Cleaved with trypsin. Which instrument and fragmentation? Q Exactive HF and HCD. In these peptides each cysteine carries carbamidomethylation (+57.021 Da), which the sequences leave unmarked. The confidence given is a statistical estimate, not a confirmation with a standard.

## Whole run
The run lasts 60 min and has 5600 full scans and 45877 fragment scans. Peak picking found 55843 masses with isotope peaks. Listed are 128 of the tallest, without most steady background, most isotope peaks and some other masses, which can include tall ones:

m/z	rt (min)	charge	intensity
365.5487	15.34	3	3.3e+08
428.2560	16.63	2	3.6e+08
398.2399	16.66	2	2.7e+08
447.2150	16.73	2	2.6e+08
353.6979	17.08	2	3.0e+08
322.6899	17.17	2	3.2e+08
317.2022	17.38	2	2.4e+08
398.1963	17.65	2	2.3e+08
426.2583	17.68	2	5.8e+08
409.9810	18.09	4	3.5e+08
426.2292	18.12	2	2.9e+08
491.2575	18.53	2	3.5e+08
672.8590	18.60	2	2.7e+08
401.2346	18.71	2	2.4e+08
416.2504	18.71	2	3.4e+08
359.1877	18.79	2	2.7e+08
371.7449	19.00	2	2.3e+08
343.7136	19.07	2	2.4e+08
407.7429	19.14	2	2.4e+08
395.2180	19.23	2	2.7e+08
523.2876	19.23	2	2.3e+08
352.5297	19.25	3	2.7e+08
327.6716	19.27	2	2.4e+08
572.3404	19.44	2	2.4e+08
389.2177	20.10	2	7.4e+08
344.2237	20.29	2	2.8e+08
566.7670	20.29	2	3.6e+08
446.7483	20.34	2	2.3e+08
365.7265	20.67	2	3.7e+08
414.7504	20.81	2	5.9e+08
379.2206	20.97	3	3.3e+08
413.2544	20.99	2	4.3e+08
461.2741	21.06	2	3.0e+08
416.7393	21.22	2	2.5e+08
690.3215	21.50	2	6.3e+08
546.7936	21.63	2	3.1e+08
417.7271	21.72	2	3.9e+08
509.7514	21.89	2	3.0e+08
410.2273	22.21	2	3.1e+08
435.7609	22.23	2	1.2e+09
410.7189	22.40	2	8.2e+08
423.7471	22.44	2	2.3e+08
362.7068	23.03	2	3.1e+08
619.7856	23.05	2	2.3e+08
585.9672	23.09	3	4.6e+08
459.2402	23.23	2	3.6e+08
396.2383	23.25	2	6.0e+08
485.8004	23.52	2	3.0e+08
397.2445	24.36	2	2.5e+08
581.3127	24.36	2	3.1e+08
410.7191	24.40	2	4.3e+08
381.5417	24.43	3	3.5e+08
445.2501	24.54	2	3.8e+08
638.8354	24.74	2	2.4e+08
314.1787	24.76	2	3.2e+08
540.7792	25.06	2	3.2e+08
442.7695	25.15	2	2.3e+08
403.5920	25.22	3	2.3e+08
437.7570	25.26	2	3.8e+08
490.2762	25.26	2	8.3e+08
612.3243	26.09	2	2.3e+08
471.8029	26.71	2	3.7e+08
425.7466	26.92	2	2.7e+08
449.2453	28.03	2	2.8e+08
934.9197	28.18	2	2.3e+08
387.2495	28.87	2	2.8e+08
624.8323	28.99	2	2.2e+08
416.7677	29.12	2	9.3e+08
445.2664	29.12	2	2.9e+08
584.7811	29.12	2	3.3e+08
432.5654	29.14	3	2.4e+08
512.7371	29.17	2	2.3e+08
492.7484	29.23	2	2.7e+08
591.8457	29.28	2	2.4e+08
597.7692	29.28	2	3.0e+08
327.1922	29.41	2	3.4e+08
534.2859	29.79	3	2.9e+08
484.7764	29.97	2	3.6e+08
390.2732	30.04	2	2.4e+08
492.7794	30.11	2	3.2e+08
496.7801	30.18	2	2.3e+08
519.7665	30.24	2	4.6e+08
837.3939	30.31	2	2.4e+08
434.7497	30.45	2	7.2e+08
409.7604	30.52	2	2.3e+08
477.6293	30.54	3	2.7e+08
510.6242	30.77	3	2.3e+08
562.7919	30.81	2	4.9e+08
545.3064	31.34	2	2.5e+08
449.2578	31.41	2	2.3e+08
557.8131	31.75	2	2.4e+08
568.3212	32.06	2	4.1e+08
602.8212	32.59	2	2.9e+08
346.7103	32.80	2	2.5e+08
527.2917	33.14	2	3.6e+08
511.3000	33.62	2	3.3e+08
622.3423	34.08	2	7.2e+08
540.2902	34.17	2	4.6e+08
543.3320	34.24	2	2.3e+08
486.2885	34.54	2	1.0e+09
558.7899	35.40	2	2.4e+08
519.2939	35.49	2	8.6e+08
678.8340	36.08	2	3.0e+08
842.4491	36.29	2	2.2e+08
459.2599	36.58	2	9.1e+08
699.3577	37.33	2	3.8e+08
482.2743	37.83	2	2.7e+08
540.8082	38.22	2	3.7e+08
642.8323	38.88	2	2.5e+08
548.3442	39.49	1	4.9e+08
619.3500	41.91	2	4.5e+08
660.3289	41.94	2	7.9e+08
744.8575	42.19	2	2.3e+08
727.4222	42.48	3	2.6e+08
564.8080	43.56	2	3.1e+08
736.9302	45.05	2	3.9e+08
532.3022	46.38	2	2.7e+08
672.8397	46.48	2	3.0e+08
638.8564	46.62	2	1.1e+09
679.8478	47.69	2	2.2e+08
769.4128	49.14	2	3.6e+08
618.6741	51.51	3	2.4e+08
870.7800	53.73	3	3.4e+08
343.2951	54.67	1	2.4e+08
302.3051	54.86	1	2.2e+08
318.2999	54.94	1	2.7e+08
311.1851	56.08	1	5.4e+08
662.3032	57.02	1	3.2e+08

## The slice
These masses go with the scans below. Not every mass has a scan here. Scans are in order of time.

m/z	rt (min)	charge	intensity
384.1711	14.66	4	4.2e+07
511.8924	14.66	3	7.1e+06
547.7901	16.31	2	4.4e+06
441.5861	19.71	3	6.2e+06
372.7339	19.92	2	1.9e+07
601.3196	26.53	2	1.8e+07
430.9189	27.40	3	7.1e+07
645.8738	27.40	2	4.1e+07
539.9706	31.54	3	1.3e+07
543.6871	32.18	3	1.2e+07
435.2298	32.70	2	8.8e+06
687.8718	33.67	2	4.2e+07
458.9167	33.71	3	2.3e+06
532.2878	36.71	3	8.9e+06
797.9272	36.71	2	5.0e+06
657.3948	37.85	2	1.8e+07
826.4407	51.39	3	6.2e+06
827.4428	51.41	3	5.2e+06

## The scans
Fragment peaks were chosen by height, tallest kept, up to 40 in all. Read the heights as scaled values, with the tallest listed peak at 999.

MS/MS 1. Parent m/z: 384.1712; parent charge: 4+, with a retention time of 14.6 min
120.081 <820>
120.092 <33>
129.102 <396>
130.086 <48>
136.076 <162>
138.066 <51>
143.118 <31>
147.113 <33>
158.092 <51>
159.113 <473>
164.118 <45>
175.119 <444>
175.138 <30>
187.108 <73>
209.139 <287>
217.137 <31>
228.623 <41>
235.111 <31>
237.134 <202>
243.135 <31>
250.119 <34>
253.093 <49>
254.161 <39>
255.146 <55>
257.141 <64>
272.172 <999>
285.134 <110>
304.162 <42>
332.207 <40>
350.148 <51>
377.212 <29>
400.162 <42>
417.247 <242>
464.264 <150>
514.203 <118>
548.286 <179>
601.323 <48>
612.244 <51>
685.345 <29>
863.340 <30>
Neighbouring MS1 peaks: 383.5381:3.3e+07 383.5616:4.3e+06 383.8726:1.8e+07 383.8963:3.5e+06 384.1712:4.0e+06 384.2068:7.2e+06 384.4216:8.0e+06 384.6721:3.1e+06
Peak labels: 120.081 [imm. F] | 158.092 [y_1-NH3] | 175.119 [y_1] | 253.093 [internal-DH] | 254.161 [y_2-H2O] | 255.146 [y_2-NH3] | 257.141 [a_2] | 272.172 [y_2] | 285.134 [b_2] | 350.148 [internal-DHP] | 400.162 [internal-DHF] | 514.203 [b_4] | 612.244 [internal-PDHFD] | 863.340 [b_7]
Match: HFNDHPDHFDPR, 90%
Another precursor seems to contribute: HVLNHMIER [z=3] - 237.134 [b_2] | 304.162 [y_2] | 417.247 [y_3] | 464.264 [b_4] | 548.286 [y_4] | 601.323 [b_5] | 685.345 [y_5]

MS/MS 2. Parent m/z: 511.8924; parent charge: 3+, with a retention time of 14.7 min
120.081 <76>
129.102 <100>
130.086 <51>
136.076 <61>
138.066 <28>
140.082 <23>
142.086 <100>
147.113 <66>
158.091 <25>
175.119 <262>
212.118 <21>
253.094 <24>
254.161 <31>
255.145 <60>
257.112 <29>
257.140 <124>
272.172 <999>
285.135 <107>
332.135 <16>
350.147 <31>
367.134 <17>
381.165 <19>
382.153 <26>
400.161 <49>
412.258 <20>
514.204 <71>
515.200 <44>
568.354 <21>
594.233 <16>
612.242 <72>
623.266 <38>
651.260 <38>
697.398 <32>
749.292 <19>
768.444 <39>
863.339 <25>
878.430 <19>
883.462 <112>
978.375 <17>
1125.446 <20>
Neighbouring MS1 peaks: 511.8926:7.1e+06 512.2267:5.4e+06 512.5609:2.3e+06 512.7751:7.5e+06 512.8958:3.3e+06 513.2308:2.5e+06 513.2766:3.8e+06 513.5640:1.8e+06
Same neutral mass as scan 1, in a different charge state and at about the same time. The peaks in common include scan 1's b_2, b_4, b_7, y_1 and y_2.
Peak labels: 120.081 [imm. F] | 158.091 [y_1-NH3] | 175.119 [y_1] | 253.094 [internal-DH] | 254.161 [y_2-H2O] | 255.145 [y_2-NH3] | 257.140 [a_2] | 272.172 [y_2] | 285.135 [b_2] | 350.147 [internal-DHP] | 367.134 [internal-NDH] | 381.165 [b_3-H2O] | 382.153 [b_3-NH3] | 400.161 [internal-DHF] | 514.204 [b_4] | 612.242 [internal-PDHFD] | 623.266 [a_5] | 651.260 [b_5] | 863.339 [b_7]
Match: HFNDHPDHFDPR, 99%

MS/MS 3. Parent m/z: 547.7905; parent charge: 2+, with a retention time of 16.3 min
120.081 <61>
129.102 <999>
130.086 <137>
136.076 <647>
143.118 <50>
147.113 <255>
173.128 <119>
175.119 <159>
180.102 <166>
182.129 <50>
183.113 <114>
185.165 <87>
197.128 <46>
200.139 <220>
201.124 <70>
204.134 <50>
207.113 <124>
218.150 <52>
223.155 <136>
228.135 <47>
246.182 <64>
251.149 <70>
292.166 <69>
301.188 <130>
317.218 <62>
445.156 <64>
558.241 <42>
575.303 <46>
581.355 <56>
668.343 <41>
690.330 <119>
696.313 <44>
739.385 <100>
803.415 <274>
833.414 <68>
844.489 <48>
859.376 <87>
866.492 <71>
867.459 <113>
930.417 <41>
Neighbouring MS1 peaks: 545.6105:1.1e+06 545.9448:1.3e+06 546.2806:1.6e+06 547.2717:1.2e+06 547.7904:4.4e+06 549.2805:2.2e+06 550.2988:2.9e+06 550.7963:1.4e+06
Peak labels: 175.119 [y_1] | 200.139 [a_2] | 228.135 [b_2] | 668.343 [y_5] | 739.385 [y_6]
Match: NLQAELNHR, 75%; or KYILEGDEK, 5%

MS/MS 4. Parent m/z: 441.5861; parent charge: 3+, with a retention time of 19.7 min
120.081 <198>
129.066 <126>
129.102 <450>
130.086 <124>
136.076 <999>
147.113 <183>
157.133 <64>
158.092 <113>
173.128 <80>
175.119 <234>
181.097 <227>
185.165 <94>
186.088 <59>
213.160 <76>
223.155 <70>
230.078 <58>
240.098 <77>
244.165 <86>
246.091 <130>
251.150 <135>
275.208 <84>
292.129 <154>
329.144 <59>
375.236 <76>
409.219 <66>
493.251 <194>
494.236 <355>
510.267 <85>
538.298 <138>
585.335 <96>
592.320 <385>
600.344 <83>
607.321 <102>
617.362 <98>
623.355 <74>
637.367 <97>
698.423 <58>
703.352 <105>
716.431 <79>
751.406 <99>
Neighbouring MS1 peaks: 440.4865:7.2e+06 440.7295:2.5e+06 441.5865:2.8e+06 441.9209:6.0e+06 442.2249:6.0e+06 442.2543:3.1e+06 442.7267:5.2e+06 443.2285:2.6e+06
Peak labels: 129.102 [y_1-H2O] | 130.086 [y_1-NH3] | 147.113 [y_1] | 223.155 [a_2] | 251.150 [b_2] | 275.208 [y_2] | 329.144 [internal-VND] | 494.236 [b_4] | 607.321 [b_5] | 617.362 [y_5] | 698.423 [y_6-H2O] | 716.431 [y_6]
Match: HLNEIVNDLKK, 99%

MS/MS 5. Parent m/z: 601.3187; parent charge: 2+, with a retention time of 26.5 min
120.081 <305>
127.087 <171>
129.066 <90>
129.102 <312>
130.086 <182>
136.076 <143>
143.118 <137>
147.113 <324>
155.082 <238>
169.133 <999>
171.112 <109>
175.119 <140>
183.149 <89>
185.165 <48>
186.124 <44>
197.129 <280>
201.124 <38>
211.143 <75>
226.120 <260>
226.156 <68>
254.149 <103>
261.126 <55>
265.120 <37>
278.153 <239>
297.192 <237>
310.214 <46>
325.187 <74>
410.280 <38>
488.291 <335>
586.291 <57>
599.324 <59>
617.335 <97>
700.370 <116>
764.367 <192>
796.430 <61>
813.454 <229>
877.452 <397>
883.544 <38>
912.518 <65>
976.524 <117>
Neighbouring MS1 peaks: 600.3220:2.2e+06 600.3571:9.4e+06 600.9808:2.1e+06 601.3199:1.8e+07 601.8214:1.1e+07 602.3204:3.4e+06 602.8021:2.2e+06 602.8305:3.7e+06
Peak labels: 129.066 [b_2] | 129.102 [y_1-H2O] | 130.086 [y_1-NH3] | 147.113 [y_1] | 226.120 [b_3] | 254.149 [internal-GPV] | 261.126 [y_2-NH3] | 278.153 [y_2] | 297.192 [a_4] | 310.214 [internal-PVL] | 325.187 [b_4] | 488.291 [y_4] | 586.291 [internal-PVLM(ox)E] | 599.324 [y_5-H2O] | 617.335 [y_5] | 700.370 [y_6-CH4SO] | 764.367 [y_6] | 813.454 [y_7-CH4SO] | 877.452 [y_7] | 912.518 [y_8-CH4SO] | 976.524 [y_8]
Match: AGPVLM(ox)EPIMK, 99%

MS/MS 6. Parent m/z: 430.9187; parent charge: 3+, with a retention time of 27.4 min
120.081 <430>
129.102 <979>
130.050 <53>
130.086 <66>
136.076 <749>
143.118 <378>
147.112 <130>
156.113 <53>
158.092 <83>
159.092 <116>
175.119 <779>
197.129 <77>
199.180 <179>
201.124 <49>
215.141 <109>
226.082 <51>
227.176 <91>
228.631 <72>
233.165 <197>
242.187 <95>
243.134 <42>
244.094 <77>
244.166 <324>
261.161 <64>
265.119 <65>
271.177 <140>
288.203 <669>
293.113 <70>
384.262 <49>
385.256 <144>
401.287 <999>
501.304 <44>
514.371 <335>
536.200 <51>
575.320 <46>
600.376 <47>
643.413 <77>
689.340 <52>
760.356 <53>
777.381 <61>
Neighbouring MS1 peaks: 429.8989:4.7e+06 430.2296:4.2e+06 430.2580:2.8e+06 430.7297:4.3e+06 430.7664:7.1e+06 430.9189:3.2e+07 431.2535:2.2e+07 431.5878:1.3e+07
Peak labels: 136.076 [imm. Y] | 158.092 [y_1-NH3] | 175.119 [y_1] | 199.180 [internal-LL-CO] | 215.141 [internal-EL-CO] | 226.082 [internal-EN-H2O] | 227.176 [internal-LL] | 242.187 [b_2] | 243.134 [internal-EL] | 244.094 [internal-EN] | 265.119 [internal-YE-CO] | 271.177 [y_2-NH3] | 288.203 [y_2] | 293.113 [internal-YE] | 384.262 [y_3-NH3] | 401.287 [y_3] | 514.371 [y_4] | 536.200 [internal-YENE] | 643.413 [y_5] | 760.356 [b_6-NH3] | 777.381 [b_6]
Match: LKYENELLLR, 99%

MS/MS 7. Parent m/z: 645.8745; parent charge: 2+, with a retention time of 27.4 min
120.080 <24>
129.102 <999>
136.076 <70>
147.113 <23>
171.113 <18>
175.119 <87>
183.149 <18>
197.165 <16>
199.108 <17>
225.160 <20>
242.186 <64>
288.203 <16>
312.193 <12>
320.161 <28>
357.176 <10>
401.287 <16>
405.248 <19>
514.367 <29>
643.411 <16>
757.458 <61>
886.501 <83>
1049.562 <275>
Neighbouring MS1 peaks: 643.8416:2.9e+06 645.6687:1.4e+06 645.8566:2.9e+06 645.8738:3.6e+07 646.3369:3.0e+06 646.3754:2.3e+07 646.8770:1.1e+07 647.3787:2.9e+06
Same neutral mass as scan 6, in a different charge state and at about the same time. Recurring here: scan 6's b_2, y_1, y_2, y_3, y_4 and y_5.
Peak labels: 136.076 [imm. Y] | 175.119 [y_1] | 225.160 [b_2-NH3] | 242.186 [b_2] | 288.203 [y_2] | 357.176 [internal-NEL] | 401.287 [y_3] | 405.248 [b_3] | 514.367 [y_4] | 643.411 [y_5] | 757.458 [y_6] | 886.501 [y_7] | 1049.562 [y_8]
Match: LKYENELLLR, 99%

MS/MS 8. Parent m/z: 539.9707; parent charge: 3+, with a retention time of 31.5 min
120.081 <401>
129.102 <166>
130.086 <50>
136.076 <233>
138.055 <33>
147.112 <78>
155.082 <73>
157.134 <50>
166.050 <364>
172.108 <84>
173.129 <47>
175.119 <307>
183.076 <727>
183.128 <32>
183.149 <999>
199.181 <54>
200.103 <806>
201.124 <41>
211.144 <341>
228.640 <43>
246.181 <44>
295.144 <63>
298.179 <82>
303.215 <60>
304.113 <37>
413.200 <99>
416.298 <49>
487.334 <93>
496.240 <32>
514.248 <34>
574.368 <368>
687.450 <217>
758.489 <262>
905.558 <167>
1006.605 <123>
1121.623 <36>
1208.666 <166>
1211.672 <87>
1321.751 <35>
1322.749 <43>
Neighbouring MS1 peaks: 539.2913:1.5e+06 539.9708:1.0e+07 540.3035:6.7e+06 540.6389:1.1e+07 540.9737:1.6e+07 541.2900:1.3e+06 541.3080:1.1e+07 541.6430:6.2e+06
Peak labels: 120.081 [imm. F] | 172.108 [a_2] | 173.129 [internal-LS-CO] | 175.119 [y_1] | 183.076 [b_2-NH3] | 183.149 [internal-PL-CO] | 200.103 [b_2] | 201.124 [internal-LS] | 211.144 [internal-PL] | 298.179 [internal-PLS] | 303.215 [y_2] | 304.113 [internal-SDT] | 416.298 [y_3] | 487.334 [y_4] | 514.248 [internal-PLSDT] | 574.368 [y_5] | 687.450 [y_6] | 758.489 [y_7] | 905.558 [y_8] | 1006.605 [y_9] | 1121.623 [y_10] | 1208.666 [y_11] | 1321.751 [y_12] | 1322.749 [y_12 M+1]
Match: AQPLSDTFALSAIKR, 99%

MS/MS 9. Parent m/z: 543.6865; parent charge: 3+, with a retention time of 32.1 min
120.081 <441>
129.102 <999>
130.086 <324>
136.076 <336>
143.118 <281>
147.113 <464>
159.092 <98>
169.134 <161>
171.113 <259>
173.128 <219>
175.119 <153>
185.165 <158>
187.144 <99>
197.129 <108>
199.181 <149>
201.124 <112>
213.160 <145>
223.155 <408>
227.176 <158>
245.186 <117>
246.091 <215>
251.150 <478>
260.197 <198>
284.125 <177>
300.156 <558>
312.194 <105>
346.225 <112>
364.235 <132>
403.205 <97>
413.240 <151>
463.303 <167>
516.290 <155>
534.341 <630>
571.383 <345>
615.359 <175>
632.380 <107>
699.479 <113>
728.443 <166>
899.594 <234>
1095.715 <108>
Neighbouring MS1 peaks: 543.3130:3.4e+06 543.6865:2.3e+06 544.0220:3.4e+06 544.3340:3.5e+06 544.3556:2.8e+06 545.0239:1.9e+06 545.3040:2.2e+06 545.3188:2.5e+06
Peak labels: 129.102 [y_1-H2O] | 130.086 [y_1-NH3] | 147.113 [y_1] | 187.144 [y_3++] | 223.155 [a_2] | 251.150 [b_2] | 260.197 [y_2] | 312.194 [internal-PTL] | 346.225 [b_3-H2O] | 364.235 [b_3] | 463.303 [b_4] | 534.341 [b_5] | 571.383 [y_5] | 699.479 [y_6] | 899.594 [y_8] | 1095.715 [y_10]
Match: HLLVAPVSLKPTLLK, 99%
Another precursor seems to contribute: MNILVIGGGGR [z=2] - 175.119 [y_1] | 246.091 [b_2] | 403.205 [y_5] | 516.290 [y_6] | 615.359 [y_7] | 728.443 [y_8]

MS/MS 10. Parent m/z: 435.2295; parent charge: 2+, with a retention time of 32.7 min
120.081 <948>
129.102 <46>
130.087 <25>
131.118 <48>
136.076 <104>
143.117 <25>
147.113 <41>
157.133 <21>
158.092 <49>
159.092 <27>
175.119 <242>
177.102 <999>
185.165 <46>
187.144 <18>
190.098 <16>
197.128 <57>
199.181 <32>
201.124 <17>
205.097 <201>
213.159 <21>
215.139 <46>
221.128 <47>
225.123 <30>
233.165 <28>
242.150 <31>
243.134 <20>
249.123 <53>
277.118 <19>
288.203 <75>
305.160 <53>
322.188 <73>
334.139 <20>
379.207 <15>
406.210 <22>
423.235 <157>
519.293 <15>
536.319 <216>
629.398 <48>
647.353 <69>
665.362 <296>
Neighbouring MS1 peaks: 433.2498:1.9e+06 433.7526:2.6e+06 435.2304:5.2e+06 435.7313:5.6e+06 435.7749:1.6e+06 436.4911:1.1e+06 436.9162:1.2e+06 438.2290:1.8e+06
Peak labels: 120.081 [imm. F] | 158.092 [y_1-NH3] | 175.119 [y_1] | 177.102 [a_2] | 187.144 [internal-LT-CO] | 197.128 [internal-LT-H2O] | 205.097 [b_2] | 215.139 [internal-LT] | 221.128 [internal-TF-CO] | 225.123 [internal-EL-H2O] | 243.134 [internal-EL] | 249.123 [internal-TF] | 277.118 [internal-FE] | 305.160 [y_2-NH3] | 322.188 [y_2] | 334.139 [b_3] | 406.210 [y_3-NH3] | 423.235 [y_3] | 519.293 [y_4-NH3] | 536.319 [y_4] | 647.353 [y_5-H2O] | 665.362 [y_5]
Match: GFELTFR, 99%

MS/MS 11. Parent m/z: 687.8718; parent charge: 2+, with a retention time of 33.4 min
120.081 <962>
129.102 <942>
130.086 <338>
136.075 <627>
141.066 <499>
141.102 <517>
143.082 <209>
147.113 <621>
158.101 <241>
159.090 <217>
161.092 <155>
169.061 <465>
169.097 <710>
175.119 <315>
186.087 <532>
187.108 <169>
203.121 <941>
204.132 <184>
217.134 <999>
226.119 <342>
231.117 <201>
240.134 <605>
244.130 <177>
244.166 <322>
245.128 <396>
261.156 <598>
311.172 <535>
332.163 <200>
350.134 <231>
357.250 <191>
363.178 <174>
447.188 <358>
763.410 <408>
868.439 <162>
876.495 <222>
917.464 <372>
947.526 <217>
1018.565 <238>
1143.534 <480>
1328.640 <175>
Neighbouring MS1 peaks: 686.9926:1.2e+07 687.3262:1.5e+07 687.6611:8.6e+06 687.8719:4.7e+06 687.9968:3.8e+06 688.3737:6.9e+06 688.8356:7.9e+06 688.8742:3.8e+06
Peak labels: 120.081 [imm. F] | 129.102 [y_1-H2O] | 130.086 [y_1-NH3] | 147.113 [y_1] | 161.092 [a_2] | 187.108 [y_2-NH3] | 204.132 [y_2] | 240.134 [internal-PAA] | 311.172 [internal-PAAA] | 763.410 [y_8] | 876.495 [y_9] | 947.526 [y_10] | 1018.565 [y_11]
Match: STPAAAIAQFAAAGK, 90%

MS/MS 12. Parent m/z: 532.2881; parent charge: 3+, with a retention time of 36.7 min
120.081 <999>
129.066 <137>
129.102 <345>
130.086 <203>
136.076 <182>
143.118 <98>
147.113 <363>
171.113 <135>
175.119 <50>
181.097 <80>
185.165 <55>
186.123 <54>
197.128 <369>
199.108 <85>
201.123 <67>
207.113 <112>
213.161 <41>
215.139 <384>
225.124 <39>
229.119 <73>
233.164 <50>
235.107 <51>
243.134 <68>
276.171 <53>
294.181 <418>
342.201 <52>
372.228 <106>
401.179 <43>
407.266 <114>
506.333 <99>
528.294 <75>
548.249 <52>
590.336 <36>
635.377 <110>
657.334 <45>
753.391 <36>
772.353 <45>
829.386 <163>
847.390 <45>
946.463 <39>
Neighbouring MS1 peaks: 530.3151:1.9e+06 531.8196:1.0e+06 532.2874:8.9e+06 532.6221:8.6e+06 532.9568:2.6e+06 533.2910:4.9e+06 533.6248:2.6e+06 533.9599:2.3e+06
Peak labels: 120.081 [imm. F] | 129.102 [y_1-H2O] | 130.086 [y_1-NH3] | 143.118 [internal-GL-CO] | 147.113 [y_1] | 171.113 [internal-GL] | 185.165 [internal-VI-CO] | 201.123 [internal-EV-CO] | 213.161 [internal-VI] | 215.139 [a_2] | 225.124 [b_2-H2O] | 229.119 [internal-EV] | 243.134 [b_2] | 276.171 [y_2-H2O] | 294.181 [y_2] | 342.201 [internal-LEV] | 401.179 [internal-REN(deam)] | 407.266 [y_3] | 506.333 [y_4] | 528.294 [b_4-H2O] | 548.249 [internal-FREN(deam)] | 635.377 [y_5] | 657.334 [b_5-H2O] | 829.386 [b_7-H2O] | 847.390 [b_7]
Match: EIFREN(deam)GLEVIFK, 90%

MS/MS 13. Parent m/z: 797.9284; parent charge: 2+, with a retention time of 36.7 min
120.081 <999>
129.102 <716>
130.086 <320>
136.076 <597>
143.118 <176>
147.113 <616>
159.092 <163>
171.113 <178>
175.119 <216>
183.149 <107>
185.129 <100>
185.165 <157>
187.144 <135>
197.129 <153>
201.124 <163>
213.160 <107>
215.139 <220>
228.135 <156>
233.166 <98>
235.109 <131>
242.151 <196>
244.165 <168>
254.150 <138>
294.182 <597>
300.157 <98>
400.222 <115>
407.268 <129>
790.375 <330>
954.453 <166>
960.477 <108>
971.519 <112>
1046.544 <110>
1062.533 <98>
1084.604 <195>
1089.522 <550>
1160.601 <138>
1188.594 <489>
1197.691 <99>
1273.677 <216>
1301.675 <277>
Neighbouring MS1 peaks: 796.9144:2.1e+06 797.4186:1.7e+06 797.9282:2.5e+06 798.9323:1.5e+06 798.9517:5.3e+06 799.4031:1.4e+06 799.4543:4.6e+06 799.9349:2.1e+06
Same neutral mass as scan 12, in a different charge state and at about the same time. Recurring here: scan 12's y_1, y_2 and y_3.
Peak labels: 120.081 [imm. F] | 129.102 [y_1-H2O] | 130.086 [y_1-NH3] | 143.118 [internal-GL-CO] | 147.113 [y_1] | 171.113 [internal-GL] | 185.165 [internal-VI-CO] | 213.160 [internal-VI] | 215.139 [a_2] | 294.182 [y_2] | 300.157 [internal-GLE] | 407.268 [y_3] | 790.375 [b_6] | 960.477 [b_8] | 1089.522 [b_9] | 1160.601 [a_10] | 1188.594 [b_10] | 1273.677 [a_11] | 1301.675 [b_11]
Match: EIFREN(deam)GLEVIFK, 90%

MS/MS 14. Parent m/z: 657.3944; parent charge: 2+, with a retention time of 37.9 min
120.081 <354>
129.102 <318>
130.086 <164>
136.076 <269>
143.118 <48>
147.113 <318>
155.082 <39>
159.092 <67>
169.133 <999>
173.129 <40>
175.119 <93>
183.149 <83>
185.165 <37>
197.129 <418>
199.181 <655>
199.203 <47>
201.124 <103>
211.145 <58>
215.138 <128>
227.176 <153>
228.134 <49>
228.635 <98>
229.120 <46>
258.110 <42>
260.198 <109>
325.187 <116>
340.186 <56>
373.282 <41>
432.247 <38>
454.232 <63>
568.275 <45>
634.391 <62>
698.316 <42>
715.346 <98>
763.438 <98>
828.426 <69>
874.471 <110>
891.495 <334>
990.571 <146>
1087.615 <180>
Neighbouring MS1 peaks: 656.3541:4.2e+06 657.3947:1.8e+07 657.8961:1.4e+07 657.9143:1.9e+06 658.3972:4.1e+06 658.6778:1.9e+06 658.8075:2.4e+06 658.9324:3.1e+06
Peak labels: 120.081 [imm. F] | 129.102 [y_1-H2O] | 130.086 [y_1-NH3] | 147.113 [y_1] | 169.133 [internal-PV-CO] | 183.149 [internal-LP-CO] | 197.129 [internal-PV] | 199.181 [a_2] | 211.145 [internal-LP] | 227.176 [b_2] | 228.134 [internal-VQ] | 258.110 [internal-QE] | 260.198 [y_2] | 325.187 [internal-PVQ] | 373.282 [y_3] | 454.232 [internal-PVQE] | 568.275 [internal-PVQEN] | 634.391 [y_5] | 715.346 [internal-PVQENF] | 763.438 [y_6] | 874.471 [y_7-NH3] | 891.495 [y_7] | 990.571 [y_8] | 1087.615 [y_9]
Match: LLPVQENFLIK, 98%

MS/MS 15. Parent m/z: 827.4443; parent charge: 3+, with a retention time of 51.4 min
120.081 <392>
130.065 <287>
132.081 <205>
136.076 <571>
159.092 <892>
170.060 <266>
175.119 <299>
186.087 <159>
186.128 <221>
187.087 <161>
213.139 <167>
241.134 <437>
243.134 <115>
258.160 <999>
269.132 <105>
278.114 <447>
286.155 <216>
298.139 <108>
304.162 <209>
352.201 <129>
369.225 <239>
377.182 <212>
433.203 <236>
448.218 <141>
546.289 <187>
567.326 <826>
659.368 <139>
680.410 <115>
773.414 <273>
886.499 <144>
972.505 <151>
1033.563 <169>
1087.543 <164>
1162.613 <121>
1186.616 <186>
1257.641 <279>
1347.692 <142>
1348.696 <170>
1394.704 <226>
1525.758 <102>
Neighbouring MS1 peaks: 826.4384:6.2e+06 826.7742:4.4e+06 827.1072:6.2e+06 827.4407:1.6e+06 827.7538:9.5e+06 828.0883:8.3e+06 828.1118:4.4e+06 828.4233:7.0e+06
Peak labels: 120.081 [imm. F] | 136.076 [imm. Y] | 175.119 [y_1] | 278.114 [b_2] | 304.162 [y_2] | 377.182 [b_3] | 433.203 [y_3] | 448.218 [b_4] | 546.289 [y_4] | 659.368 [y_5] | 773.414 [y_6] | 886.499 [y_7] | 1033.563 [y_8] | 1162.613 [y_9] | 1347.692 [y_11] | 1348.696 [y_11 M+1]
Match: YNVAILGATGAVGQEFLNLIEER picked at isotope +3, 99%

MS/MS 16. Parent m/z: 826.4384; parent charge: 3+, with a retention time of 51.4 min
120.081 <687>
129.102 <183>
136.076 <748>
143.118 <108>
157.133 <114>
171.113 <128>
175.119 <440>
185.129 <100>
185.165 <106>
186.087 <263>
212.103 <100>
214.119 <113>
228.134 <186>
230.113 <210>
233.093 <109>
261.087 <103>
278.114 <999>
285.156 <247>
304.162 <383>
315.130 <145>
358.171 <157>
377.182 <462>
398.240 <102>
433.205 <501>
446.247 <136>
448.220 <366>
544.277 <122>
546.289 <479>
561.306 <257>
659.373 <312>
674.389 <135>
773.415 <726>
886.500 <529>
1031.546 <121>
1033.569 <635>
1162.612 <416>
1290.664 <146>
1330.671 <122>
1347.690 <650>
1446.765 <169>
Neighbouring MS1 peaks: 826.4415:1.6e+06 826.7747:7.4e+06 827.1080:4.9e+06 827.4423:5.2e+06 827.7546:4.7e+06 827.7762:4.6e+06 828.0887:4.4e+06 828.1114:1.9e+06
Peak labels: 120.081 [imm. F] | 136.076 [imm. Y] | 143.118 [internal-VA-CO] | 157.133 [internal-AI-CO] | 171.113 [internal-VA] | 175.119 [y_1] | 185.129 [internal-AI] | 186.087 [internal-GQ] | 212.103 [internal-GAT-H2O] | 214.119 [internal-NV] | 228.134 [internal-LN] | 230.113 [internal-GAT] | 261.087 [b_2-NH3] | 278.114 [b_2] | 285.156 [internal-NVA] | 304.162 [y_2] | 315.130 [internal-GQE] | 377.182 [b_3] | 398.240 [internal-NVAI] | 433.205 [y_3] | 448.220 [b_4] | 544.277 [b_5-NH3] | 546.289 [y_4] | 561.306 [b_5] | 659.373 [y_5] | 674.389 [b_6] | 773.415 [y_6] | 886.500 [y_7] | 1031.546 [b_11] | 1033.569 [y_8] | 1162.612 [y_9] | 1290.664 [y_10] | 1330.671 [y_11-NH3] | 1347.690 [y_11] | 1446.765 [y_12]
Match: YNVAILGATGAVGQEFLNLIEER, 99%

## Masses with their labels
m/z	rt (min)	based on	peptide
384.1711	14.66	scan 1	HFNDHPDHFDPR
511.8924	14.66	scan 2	HFNDHPDHFDPR
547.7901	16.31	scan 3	NLQAELNHR (uncertain)
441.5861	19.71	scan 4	HLNEIVNDLKK
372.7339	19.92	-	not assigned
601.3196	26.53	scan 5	AGPVLM(ox)EPIMK
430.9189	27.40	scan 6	LKYENELLLR
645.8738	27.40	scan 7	LKYENELLLR
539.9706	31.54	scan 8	AQPLSDTFALSAIKR
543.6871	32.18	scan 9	HLLVAPVSLKPTLLK
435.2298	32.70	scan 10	GFELTFR
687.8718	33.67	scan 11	STPAAAIAQFAAAGK
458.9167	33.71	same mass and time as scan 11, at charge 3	STPAAAIAQFAAAGK
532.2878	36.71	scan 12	EIFREN(deam)GLEVIFK
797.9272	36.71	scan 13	EIFREN(deam)GLEVIFK
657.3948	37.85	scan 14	LLPVQENFLIK
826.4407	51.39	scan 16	YNVAILGATGAVGQEFLNLIEER
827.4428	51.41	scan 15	YNVAILGATGAVGQEFLNLIEER picked at isotope +3